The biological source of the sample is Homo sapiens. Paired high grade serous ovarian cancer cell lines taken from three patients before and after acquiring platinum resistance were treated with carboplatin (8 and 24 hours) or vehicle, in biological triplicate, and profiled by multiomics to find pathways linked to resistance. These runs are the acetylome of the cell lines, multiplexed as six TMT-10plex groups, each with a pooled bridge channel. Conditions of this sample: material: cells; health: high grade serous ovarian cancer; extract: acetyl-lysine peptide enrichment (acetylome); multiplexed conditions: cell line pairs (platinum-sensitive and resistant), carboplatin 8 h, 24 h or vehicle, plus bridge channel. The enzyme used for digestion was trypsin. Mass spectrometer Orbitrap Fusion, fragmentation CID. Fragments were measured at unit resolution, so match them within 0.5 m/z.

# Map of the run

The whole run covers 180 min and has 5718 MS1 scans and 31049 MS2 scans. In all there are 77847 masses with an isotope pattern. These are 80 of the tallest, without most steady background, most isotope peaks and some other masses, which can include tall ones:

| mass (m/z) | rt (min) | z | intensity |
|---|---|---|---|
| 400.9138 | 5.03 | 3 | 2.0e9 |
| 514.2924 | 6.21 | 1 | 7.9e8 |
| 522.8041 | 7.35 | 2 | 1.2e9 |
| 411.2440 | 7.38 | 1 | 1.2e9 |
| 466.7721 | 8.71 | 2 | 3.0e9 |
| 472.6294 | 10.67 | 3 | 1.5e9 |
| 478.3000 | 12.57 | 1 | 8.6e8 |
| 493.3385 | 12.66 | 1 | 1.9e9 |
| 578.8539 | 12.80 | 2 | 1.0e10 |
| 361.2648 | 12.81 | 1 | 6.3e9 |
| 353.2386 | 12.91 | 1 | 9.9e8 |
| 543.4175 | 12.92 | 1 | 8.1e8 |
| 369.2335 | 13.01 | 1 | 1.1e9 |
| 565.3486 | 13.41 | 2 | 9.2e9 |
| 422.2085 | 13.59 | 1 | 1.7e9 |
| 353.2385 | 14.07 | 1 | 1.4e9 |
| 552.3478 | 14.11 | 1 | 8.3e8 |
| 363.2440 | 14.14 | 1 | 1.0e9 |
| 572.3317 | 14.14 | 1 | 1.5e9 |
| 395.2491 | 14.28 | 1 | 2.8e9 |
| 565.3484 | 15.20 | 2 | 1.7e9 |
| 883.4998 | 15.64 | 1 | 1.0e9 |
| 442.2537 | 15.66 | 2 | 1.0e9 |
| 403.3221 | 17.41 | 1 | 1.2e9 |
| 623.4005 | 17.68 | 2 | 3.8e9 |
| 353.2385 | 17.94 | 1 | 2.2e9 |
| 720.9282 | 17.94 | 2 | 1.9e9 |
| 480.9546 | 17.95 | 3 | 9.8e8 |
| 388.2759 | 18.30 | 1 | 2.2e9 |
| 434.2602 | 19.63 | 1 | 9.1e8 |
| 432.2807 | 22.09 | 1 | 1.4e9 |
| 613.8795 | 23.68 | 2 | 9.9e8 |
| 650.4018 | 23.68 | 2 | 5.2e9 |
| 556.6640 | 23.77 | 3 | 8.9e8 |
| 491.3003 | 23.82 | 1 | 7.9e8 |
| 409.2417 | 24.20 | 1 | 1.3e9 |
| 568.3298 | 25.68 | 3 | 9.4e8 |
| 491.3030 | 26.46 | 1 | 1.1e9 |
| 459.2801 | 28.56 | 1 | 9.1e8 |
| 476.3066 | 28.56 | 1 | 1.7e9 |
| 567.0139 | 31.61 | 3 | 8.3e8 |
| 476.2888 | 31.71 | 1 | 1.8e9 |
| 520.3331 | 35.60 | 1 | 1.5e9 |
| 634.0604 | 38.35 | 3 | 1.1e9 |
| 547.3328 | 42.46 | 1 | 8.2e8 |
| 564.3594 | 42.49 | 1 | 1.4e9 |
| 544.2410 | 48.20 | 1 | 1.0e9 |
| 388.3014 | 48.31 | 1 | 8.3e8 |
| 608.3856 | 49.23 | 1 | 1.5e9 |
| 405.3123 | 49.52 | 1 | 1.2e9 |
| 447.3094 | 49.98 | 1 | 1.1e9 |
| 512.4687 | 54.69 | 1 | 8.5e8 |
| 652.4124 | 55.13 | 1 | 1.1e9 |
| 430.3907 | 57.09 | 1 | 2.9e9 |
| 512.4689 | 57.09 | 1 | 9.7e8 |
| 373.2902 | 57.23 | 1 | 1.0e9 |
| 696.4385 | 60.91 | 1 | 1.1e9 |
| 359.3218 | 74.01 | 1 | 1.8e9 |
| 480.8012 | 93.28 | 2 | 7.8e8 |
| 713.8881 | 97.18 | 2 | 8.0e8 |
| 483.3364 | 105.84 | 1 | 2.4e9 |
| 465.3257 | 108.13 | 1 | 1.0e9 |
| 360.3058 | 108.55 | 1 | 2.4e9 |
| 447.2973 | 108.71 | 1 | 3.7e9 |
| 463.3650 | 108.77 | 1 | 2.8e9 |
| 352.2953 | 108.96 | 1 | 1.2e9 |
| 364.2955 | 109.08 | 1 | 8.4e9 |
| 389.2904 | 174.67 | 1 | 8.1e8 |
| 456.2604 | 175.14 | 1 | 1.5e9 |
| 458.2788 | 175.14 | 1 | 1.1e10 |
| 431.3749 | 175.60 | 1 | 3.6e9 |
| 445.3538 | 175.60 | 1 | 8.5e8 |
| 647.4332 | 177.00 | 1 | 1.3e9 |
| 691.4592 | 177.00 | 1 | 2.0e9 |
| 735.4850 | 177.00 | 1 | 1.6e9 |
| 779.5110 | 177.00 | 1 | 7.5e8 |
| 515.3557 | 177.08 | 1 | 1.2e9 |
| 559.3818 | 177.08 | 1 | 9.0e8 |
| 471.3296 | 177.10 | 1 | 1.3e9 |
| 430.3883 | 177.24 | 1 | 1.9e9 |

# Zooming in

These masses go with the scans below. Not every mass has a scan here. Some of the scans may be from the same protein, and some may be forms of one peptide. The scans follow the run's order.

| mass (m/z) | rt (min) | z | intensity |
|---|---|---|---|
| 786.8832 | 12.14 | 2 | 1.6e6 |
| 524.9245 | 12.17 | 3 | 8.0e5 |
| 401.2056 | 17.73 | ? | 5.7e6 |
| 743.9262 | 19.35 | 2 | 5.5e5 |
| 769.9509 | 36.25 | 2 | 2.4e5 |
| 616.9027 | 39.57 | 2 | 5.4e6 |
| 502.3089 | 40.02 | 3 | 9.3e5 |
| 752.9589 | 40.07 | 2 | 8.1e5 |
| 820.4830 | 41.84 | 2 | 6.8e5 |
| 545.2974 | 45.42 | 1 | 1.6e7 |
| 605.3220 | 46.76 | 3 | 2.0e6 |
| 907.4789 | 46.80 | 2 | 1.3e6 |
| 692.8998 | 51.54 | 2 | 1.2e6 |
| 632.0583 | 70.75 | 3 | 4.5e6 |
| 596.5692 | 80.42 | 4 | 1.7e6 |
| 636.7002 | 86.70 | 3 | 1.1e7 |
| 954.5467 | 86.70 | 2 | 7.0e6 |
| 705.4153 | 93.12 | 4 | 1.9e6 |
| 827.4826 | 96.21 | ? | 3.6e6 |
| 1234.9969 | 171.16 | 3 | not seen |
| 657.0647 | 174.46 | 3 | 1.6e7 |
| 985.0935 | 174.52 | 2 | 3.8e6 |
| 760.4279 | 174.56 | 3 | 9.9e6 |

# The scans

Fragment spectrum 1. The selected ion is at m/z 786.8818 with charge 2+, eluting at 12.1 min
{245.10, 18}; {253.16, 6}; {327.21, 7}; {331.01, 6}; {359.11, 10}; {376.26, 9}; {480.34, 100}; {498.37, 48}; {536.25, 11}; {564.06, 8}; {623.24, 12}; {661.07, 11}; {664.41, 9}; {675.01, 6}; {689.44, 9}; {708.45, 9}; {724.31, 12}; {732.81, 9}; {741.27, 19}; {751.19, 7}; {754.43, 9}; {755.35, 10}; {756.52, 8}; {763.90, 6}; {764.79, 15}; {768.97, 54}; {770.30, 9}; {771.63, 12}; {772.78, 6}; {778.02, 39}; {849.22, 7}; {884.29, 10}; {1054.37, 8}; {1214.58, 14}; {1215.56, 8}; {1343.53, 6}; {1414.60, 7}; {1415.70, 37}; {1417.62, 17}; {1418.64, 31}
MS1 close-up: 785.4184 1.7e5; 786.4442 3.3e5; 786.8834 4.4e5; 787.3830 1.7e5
Rank 1: [+229.1629]-EC[+57.0215]K[+42.0106]C[+57.0215]TSC[+57.0215]K[+229.1629]
Posterior probability: 0.99
Protein: Metallothionein-2 (MT2A, P02795) (or a close relative)
Annotation: a1 331.01, b1 359.11, y1 376.26, y2 536.25, y3 623.24, b3 689.44, y4 724.31, parent-H2O(2+) 778.02, b4 849.22, y5 884.29, y6 1054.37, y7 1214.58, y7 13C 1215.56

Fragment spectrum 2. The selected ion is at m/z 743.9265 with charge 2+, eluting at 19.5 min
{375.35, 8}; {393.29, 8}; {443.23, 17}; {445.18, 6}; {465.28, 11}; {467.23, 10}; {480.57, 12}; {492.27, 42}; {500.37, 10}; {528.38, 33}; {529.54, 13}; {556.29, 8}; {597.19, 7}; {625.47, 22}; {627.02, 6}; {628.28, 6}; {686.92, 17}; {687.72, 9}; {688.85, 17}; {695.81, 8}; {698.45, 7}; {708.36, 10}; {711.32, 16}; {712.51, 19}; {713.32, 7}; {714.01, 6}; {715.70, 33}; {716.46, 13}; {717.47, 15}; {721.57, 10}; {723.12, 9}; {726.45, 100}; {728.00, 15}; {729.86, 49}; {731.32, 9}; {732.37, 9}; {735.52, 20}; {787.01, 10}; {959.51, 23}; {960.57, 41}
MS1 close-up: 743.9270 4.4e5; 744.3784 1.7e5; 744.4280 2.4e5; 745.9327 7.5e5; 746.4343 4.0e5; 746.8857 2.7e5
Rank 1: [+229.1629]-AGK[+42.0106]PPC[+57.0215]GATK[+229.1629]
Posterior probability: 0.90
Protein: Replication termination factor 2 (RTF2, Q9BY42)
Annotation: y7(2+) 480.57, a3 500.37, b3 528.38, b3 13C 529.54, b4 625.47, y7 959.51

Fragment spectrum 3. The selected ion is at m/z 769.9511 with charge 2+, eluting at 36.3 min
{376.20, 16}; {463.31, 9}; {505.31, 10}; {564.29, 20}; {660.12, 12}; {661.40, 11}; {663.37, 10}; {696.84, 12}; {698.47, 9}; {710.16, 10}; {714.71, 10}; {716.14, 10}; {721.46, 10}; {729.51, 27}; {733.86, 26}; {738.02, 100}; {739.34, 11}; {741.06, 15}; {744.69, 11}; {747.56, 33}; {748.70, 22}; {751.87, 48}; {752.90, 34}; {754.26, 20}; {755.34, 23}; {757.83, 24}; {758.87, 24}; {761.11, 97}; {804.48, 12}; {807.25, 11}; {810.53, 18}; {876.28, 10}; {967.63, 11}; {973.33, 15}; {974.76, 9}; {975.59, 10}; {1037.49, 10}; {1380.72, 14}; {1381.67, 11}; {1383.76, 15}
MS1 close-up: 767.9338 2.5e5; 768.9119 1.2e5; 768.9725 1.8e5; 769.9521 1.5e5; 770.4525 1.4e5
Rank 1: [+229.1629]-ASNGK[+42.0106]FVTSK[+229.1629]
Posterior probability: 0.99
Protein: Fascin (FSCN1, Q16658)
Annotation: y1 376.20, y2 463.31, y3 564.29, y4 663.37, b5 729.51, parent-H2O(2+) 761.11, y5 810.53, b6 876.28, b7 975.59, y7 1037.49

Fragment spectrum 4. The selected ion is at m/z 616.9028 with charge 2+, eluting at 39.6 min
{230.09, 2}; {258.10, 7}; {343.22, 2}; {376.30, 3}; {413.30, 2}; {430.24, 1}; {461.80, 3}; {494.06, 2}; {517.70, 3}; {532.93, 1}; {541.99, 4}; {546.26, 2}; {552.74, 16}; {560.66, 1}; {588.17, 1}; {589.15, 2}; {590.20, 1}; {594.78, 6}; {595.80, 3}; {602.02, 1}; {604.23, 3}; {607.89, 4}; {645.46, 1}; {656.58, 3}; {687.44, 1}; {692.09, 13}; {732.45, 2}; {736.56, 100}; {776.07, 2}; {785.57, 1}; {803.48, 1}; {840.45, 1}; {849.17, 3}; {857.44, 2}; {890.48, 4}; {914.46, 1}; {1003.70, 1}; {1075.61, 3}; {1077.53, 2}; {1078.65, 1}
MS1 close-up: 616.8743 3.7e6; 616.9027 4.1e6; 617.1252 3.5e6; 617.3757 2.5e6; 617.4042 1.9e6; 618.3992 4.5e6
Rank 1: [+229.1629]-LSASVK[+42.0106]K[+229.1629]
Posterior probability: 0.90
Protein: Death-inducer obliterator 1 (DIDO1, Q9BTC0)
Annotation: y1 376.30, y2 546.26, parent-H2O(2+) 607.89, y4 732.45, b6 857.44, y6 890.48

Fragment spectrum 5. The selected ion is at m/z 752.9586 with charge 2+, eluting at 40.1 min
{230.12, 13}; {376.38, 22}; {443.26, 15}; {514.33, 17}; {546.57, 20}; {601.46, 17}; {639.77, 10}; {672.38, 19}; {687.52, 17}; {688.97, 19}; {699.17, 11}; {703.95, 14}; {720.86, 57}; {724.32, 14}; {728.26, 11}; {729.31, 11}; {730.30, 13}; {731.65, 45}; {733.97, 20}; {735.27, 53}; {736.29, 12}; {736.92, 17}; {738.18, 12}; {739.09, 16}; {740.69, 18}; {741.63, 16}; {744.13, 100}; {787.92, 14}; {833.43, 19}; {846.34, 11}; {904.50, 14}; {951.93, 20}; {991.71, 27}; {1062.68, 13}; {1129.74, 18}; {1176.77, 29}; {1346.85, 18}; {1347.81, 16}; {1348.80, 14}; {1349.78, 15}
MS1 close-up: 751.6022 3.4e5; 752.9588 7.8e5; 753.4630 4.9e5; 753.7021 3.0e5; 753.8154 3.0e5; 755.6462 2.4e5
Rank 1: [+229.1629]-VNASASSLK[+42.0106]K[+229.1629]
Posterior probability: 0.99
Protein: Fascin (FSCN1, Q16658)
Annotation: y1 376.38, b2 443.26, b3 514.33, y2 546.57, b4 601.46, b5 672.38, parent-H2O(2+) 744.13, y5 833.43, b7 846.34, y6 904.50, y7 991.71, y8 1062.68, b9 1129.74, y9 1176.77

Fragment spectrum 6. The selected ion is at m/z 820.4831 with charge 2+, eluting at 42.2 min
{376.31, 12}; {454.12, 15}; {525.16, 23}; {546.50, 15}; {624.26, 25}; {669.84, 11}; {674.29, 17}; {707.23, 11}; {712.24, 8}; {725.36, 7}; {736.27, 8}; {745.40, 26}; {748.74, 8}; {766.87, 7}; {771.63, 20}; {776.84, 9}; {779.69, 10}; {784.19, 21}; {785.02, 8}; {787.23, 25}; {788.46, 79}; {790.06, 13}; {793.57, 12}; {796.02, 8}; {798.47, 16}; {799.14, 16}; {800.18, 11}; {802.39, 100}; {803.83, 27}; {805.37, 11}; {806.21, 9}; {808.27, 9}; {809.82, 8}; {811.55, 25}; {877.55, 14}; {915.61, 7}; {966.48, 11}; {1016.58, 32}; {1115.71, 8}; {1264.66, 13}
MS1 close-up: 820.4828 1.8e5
Rank 1: no reliable match

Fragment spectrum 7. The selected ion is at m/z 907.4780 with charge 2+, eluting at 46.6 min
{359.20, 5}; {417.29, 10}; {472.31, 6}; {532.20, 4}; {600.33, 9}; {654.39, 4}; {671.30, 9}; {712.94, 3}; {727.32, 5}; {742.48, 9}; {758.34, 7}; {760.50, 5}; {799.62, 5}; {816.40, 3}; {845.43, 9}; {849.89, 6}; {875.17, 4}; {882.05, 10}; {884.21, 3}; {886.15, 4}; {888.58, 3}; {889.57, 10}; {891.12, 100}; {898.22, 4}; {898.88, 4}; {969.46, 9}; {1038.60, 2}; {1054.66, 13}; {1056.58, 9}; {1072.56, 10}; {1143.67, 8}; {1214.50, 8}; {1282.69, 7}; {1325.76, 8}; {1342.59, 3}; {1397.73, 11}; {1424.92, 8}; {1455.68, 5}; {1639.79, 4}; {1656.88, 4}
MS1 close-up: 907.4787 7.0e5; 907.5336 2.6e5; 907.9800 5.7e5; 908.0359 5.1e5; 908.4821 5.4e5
Rank 1: [+229.1629]-ELQAAGK[+42.0106]SPEDLER
Posterior probability: 0.99
Protein: Glucose-6-phosphate isomerase (GPI, P06744)
Annotation: b1 359.20, y3 417.29, b2 472.31, y4 532.20, b3 600.33, b4-NH3 654.39, b4 671.30, b5 742.48, y6 758.34, b6 799.62, y7 845.43, b7 969.46, b8-H2O 1038.60, b8 1056.58, y9 1072.56, y10 1143.67, y11 1214.50, b10 1282.69, y12-NH3 1325.76, y12 1342.59, b11 1397.73, y13 1455.68, b13 1639.79

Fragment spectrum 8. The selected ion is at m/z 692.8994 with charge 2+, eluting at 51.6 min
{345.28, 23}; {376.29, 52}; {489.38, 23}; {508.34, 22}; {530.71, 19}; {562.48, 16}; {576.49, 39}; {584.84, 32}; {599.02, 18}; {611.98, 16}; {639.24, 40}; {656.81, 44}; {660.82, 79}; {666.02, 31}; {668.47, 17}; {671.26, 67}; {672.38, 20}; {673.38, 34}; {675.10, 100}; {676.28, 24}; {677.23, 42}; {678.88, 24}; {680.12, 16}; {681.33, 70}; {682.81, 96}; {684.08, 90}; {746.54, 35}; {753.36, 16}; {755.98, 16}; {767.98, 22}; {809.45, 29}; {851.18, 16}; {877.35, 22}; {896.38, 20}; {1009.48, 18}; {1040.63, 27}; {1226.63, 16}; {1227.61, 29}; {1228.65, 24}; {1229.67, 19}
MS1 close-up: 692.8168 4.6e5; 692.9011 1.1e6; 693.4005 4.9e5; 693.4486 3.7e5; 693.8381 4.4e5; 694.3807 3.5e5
Rank 1: [+229.1629]-DYMK[+42.0106]SIK[+229.1629]
Posterior probability: 0.99
Protein: Translationally-controlled tumor protein (TPT1, P13693) (or a close relative)
Annotation: b1 345.28, y1 376.29, y2 489.38, b2 508.34, y3 576.49, b3 639.24, parent-H2O(2+) 684.08, y4 746.54, b4 809.45, b5 896.38, b6 1009.48, y6 1040.63

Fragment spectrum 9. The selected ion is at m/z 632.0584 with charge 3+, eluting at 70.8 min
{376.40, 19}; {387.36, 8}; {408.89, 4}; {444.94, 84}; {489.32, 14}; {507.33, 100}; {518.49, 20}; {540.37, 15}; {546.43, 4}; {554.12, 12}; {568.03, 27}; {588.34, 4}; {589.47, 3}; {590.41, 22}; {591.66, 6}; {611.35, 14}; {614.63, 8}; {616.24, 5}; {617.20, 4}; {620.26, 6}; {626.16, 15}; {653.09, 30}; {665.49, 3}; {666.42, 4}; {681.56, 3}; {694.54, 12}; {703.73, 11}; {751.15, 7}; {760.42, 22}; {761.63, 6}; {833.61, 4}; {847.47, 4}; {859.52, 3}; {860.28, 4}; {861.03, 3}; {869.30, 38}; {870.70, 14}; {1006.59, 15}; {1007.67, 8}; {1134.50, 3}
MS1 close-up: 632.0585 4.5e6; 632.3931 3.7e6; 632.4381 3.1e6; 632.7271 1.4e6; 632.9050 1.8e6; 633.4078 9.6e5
Rank 1: [+229.1629]-K[+229.1629]GEDFVK[+42.0106]TLK[+229.1629]
Posterior probability: 0.99
Protein: Malate dehydrogenase, mitochondrial (MDH2, P40926)
Annotation: y1 376.40, b3(2+) 387.36, b4(2+) 444.94, y2 489.32, b9(3+) 507.33, b5(2+) 518.49, b6(2+) 568.03, y3 590.41, b7(2+) 653.09, b8-H2O(2+) 694.54, b8(2+) 703.73, y4 or b9(2+) 760.42, y5 859.52, y6 1006.59, y6 13C 1007.67, b6 1134.50

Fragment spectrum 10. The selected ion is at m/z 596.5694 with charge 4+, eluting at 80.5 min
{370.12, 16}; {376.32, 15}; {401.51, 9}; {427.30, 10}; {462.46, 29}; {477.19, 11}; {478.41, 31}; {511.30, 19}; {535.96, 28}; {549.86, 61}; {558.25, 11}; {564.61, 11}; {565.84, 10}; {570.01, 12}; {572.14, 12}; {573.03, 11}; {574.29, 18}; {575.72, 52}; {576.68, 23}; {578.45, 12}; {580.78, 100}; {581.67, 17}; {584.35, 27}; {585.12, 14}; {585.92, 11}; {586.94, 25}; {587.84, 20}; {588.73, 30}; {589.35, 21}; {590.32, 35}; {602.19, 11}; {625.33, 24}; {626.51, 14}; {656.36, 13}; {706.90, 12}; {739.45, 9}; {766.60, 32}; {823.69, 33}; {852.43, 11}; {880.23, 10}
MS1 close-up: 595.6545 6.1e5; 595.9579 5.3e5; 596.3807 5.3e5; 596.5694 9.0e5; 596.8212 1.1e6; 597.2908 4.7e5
Rank 1: [+229.1629]-WSVHIAM[+15.9949]HPQVNIYSVTR
Posterior probability: 0.99
Protein: Fascin (FSCN1, Q16658)
Annotation: y4 or b6(2+) 462.46, b10(3+) 478.41, b7(2+) 535.96, a3 574.29, b3-H2O 584.35, b3 602.19, y5 625.33, b4 739.45, y13(2+) or b11(2+) 766.60, b12(2+) 823.69, y7 or b5 852.43, b13(2+) 880.23

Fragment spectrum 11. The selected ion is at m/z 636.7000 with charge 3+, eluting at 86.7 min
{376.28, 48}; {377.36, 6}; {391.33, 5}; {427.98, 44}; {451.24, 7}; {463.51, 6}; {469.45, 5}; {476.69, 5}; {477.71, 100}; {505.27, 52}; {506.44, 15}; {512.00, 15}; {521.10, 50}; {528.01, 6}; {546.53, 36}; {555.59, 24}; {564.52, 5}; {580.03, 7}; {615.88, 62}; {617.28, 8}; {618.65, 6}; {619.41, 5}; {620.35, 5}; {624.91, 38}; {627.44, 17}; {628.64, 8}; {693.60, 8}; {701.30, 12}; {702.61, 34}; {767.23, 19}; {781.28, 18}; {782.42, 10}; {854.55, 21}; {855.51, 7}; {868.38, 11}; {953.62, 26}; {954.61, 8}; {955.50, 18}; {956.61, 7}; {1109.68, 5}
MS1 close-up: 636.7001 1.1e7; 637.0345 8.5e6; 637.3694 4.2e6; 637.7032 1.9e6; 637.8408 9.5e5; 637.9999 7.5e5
Rank 1: [+229.1629]-NLGIGK[+42.0106]VSSFEEK[+229.1629]
Posterior probability: 0.99
Protein: Malate dehydrogenase, mitochondrial (MDH2, P40926)
Annotation: y1 376.28, y1 13C 377.36, y4(2+) 391.33, b6(2+) 427.98, y2 505.27, y2 13C 506.44, b8-H2O(2+) 512.00, b8(2+) 521.10, y7(2+) 528.01, b9-H2O(2+) 555.59, b9(2+) 564.52, y3-NH3 617.28, b4 627.44, b11-H2O(2+) 693.60, b11(2+) 702.61, b12(2+) 767.23, b6 854.55, b6 13C 855.51, y5 868.38, b7 953.62, b7 13C 954.61, y6 955.50, y6 13C 956.61, b9-H2O 1109.68

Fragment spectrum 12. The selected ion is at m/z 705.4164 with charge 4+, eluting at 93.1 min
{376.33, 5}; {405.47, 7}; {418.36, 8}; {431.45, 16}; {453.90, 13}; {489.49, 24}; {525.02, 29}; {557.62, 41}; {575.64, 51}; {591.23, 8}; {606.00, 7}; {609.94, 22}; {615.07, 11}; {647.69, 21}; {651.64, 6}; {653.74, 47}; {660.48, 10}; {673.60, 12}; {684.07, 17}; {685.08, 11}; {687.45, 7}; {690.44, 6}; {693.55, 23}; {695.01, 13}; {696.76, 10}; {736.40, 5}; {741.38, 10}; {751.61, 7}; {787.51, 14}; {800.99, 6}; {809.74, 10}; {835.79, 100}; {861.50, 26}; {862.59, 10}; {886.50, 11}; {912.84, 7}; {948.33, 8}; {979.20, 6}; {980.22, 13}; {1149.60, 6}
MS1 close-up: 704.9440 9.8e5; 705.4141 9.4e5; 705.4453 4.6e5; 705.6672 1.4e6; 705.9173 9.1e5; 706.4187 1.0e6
Rank 1: [+229.1629]-SSFANVAAATPAIK[+42.0106]K[+229.1629]PPSGFK[+229.1629]
Posterior probability: 0.99
Protein: Death-inducer obliterator 1 (DIDO1, Q9BTC0)
Annotation: b6(2+) 418.36, y6(2+) 431.45, b7(2+) 453.90, b8(2+) 489.49, b9(2+) or y10(3+) 525.02, y11(3+) 557.62, b10(2+) 575.64, y12(3+) 591.23, y7(2+) 609.94, b11-H2O(2+) or y13(3+) 615.07, b15(3+) 653.74, b5 736.40, y9(2+) 751.61, b14(2+) 800.99, y11(2+) 835.79, y6 861.50, y6 13C 862.59, y12(2+) 886.50, y14-H2O(2+) 948.33, b10 1149.60

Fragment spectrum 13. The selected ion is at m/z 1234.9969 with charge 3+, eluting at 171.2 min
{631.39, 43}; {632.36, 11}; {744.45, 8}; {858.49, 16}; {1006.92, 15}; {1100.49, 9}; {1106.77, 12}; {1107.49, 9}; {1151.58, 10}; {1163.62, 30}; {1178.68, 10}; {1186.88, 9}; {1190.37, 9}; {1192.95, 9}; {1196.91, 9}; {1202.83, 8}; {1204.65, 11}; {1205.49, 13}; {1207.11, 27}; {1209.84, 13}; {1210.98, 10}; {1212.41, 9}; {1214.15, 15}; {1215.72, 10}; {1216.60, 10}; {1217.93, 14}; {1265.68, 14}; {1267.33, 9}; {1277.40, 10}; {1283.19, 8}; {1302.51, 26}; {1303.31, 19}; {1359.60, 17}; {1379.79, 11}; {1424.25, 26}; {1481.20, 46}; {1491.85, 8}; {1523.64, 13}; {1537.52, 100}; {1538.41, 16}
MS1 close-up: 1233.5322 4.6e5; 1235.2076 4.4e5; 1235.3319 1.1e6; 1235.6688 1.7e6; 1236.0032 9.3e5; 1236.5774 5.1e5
Rank 1: [+229.1629]-RVYGSFLVNPESGYNVSLLYDLENLPASK[+229.1629]
Posterior probability: 0.90
Protein: Actin-related protein 2/3 complex subunit 2 (ARPC2, O15144)
Annotation: y4 631.39, y4 13C 632.36, y5 744.45, y6 858.49, b16(2+) 1006.92, y8 1100.49, y18(2+) or b18(2+) 1106.77, b8 1151.58, b19(2+) 1163.62, y9 1215.72, b9 1265.68, b21(2+) 1302.51, y11 or b11 1491.85

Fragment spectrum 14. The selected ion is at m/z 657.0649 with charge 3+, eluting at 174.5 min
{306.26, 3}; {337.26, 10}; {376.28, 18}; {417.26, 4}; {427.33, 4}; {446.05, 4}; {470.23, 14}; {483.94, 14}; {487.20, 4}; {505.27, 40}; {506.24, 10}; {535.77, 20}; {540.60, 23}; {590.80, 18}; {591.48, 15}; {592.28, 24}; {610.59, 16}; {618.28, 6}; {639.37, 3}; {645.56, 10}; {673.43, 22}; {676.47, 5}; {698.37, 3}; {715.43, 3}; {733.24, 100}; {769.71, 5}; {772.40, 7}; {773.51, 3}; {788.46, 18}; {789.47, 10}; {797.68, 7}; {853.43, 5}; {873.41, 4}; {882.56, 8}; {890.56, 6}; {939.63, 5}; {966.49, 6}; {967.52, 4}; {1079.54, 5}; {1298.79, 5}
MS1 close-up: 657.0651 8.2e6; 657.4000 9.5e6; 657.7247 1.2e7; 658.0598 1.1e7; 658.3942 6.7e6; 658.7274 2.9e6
Rank 1: [+229.1629]-LSFLYLITGNLEK[+229.1629]
Posterior probability: 0.99
Protein: Coatomer subunit alpha (COPA, P53621)
Annotation: y1 376.28, b6(2+) 483.94, y2-H2O 487.20, y2 505.27, y2 13C 506.24, b7(2+) 540.60, b8(2+) 590.80, b9-H2O(2+) 610.59, y3 618.28, b4-NH3 673.43, b10(2+) 676.47, y4-NH3 715.43, b11(2+) 733.24, y5-NH3 772.40, y5-NH3 13C 773.51, b12-H2O(2+) 788.46, y5 789.47, b12(2+) 797.68, b5 853.43, y6 890.56, b6 966.49, b6 13C 967.52, b7 1079.54

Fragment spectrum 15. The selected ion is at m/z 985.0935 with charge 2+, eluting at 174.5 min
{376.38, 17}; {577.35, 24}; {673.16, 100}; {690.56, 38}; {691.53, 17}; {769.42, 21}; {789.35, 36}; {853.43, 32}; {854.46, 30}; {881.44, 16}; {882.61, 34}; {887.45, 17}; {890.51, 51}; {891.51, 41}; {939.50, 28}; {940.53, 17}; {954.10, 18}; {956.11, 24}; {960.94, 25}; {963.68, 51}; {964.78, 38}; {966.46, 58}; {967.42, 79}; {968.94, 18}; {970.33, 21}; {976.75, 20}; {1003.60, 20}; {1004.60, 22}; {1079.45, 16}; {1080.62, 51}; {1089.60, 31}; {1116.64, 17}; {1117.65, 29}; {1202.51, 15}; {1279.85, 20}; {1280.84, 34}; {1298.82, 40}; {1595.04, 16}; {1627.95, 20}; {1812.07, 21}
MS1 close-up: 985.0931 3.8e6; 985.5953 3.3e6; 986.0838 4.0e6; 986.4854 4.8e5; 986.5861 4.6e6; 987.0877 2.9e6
Same neutral mass as scan 14, at another charge and at about the same time. The peaks in common include that scan's b5, b6, b7, y1, y5 and y6.
Rank 1: [+229.1629]-LSFLYLITGNLEK[+229.1629]
Posterior probability: 0.99
Protein: Coatomer subunit alpha (COPA, P53621)
Annotation: y1 376.38, b3 577.35, b4 690.56, b4 13C 691.53, y5 789.35, b5 853.43, y6 890.51, b6 966.46, y7 1003.60, b7 1079.45, y8 1116.64, y9 1279.85

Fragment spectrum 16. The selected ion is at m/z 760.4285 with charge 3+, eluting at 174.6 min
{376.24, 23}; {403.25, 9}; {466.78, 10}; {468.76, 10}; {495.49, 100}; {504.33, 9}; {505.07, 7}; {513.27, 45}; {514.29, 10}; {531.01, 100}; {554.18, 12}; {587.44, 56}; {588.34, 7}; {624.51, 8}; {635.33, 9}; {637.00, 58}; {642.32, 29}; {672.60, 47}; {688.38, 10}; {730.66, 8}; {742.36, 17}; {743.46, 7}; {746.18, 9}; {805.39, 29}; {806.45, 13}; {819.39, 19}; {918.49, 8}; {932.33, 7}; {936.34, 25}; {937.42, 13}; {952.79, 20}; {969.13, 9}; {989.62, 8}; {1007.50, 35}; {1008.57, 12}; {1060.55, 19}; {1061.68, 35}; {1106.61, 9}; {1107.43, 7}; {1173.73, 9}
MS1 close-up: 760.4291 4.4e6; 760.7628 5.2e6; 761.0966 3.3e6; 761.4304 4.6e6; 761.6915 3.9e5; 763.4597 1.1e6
Rank 1: [+229.1629]-LTPFMLGALVAMYEHK[+229.1629]
Posterior probability: 0.99
Protein: Glucose-6-phosphate isomerase (GPI, P06744)
Annotation: y1 376.24, y4(2+) 403.25, b6(2+) 466.78, y5(2+) 468.76, y6(2+) 504.33, y2 513.27, y2 13C 514.29, b8(2+) 531.01, b9(2+) 587.44, b10(2+) 637.00, y3 642.32, b11(2+) 672.60, b4 688.38, y4 805.39, y4 13C 806.45, b5 819.39, b6 932.33, y5 936.34, y5 13C 937.42, b15(2+) 952.79, y15(2+) 969.13, b7 989.62, y6 1007.50, y6 13C 1008.57, b8 1060.55, y7 1106.61, y7 13C 1107.43, b9 1173.73

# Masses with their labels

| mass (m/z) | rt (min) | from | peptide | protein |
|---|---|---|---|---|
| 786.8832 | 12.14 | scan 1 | [+229.1629]-EC[+57.0215]K[+42.0106]C[+57.0215]TSC[+57.0215]K[+229.1629] | MT2A (or a close relative) |
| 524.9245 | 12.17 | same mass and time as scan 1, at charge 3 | [+229.1629]-EC[+57.0215]K[+42.0106]C[+57.0215]TSC[+57.0215]K[+229.1629] | MT2A (or a close relative) |
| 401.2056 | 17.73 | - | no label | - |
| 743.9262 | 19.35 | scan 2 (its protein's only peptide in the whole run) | [+229.1629]-AGK[+42.0106]PPC[+57.0215]GATK[+229.1629] | RTF2 (rests on one peptide) |
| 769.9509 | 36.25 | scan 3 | [+229.1629]-ASNGK[+42.0106]FVTSK[+229.1629] | FSCN1 |
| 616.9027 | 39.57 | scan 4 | [+229.1629]-LSASVK[+42.0106]K[+229.1629] | DIDO1 |
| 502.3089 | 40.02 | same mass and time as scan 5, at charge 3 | [+229.1629]-VNASASSLK[+42.0106]K[+229.1629] | FSCN1 |
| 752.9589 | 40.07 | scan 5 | [+229.1629]-VNASASSLK[+42.0106]K[+229.1629] | FSCN1 |
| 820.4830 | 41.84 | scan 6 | no label | - |
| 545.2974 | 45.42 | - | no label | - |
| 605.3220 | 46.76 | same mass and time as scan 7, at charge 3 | [+229.1629]-ELQAAGK[+42.0106]SPEDLER | GPI |
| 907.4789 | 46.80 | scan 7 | [+229.1629]-ELQAAGK[+42.0106]SPEDLER | GPI |
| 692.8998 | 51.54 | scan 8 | [+229.1629]-DYMK[+42.0106]SIK[+229.1629] | TPT1 (or a close relative) |
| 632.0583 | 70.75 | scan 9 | [+229.1629]-K[+229.1629]GEDFVK[+42.0106]TLK[+229.1629] | MDH2 |
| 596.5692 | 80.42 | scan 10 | [+229.1629]-WSVHIAM[+15.9949]HPQVNIYSVTR | FSCN1 |
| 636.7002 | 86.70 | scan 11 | [+229.1629]-NLGIGK[+42.0106]VSSFEEK[+229.1629] | MDH2 |
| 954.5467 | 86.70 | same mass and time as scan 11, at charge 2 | [+229.1629]-NLGIGK[+42.0106]VSSFEEK[+229.1629] | MDH2 |
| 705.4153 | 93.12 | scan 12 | [+229.1629]-SSFANVAAATPAIK[+42.0106]K[+229.1629]PPSGFK[+229.1629] | DIDO1 |
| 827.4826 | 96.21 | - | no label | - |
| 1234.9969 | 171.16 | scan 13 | [+229.1629]-RVYGSFLVNPESGYNVSLLYDLENLPASK[+229.1629] | ARPC2 |
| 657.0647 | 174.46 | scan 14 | [+229.1629]-LSFLYLITGNLEK[+229.1629] | COPA |
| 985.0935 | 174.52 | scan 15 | [+229.1629]-LSFLYLITGNLEK[+229.1629] | COPA |
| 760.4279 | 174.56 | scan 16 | [+229.1629]-LTPFMLGALVAMYEHK[+229.1629] | GPI |

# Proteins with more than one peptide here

- Scans 3, 5 and 10: 3 peptides of Fascin (FSCN1, Q16658). These scans cover residues 33-42, 132-149 and 349-358 of its 493 residues.
- Scans 4 and 12: 2 peptides of Death-inducer obliterator 1 (DIDO1, Q9BTC0). These scans cover residues 571-591 and 874-880 of its 2240 residues.
- Scans 7 and 16: 2 peptides of Glucose-6-phosphate isomerase (GPI, P06744). These scans cover residues 448-461 and 482-497 of its 558 residues.
- Scans 9 and 11: 2 peptides of Malate dehydrogenase, mitochondrial (MDH2, P40926). These scans cover residues 302-314 and 329-338 of its 338 residues.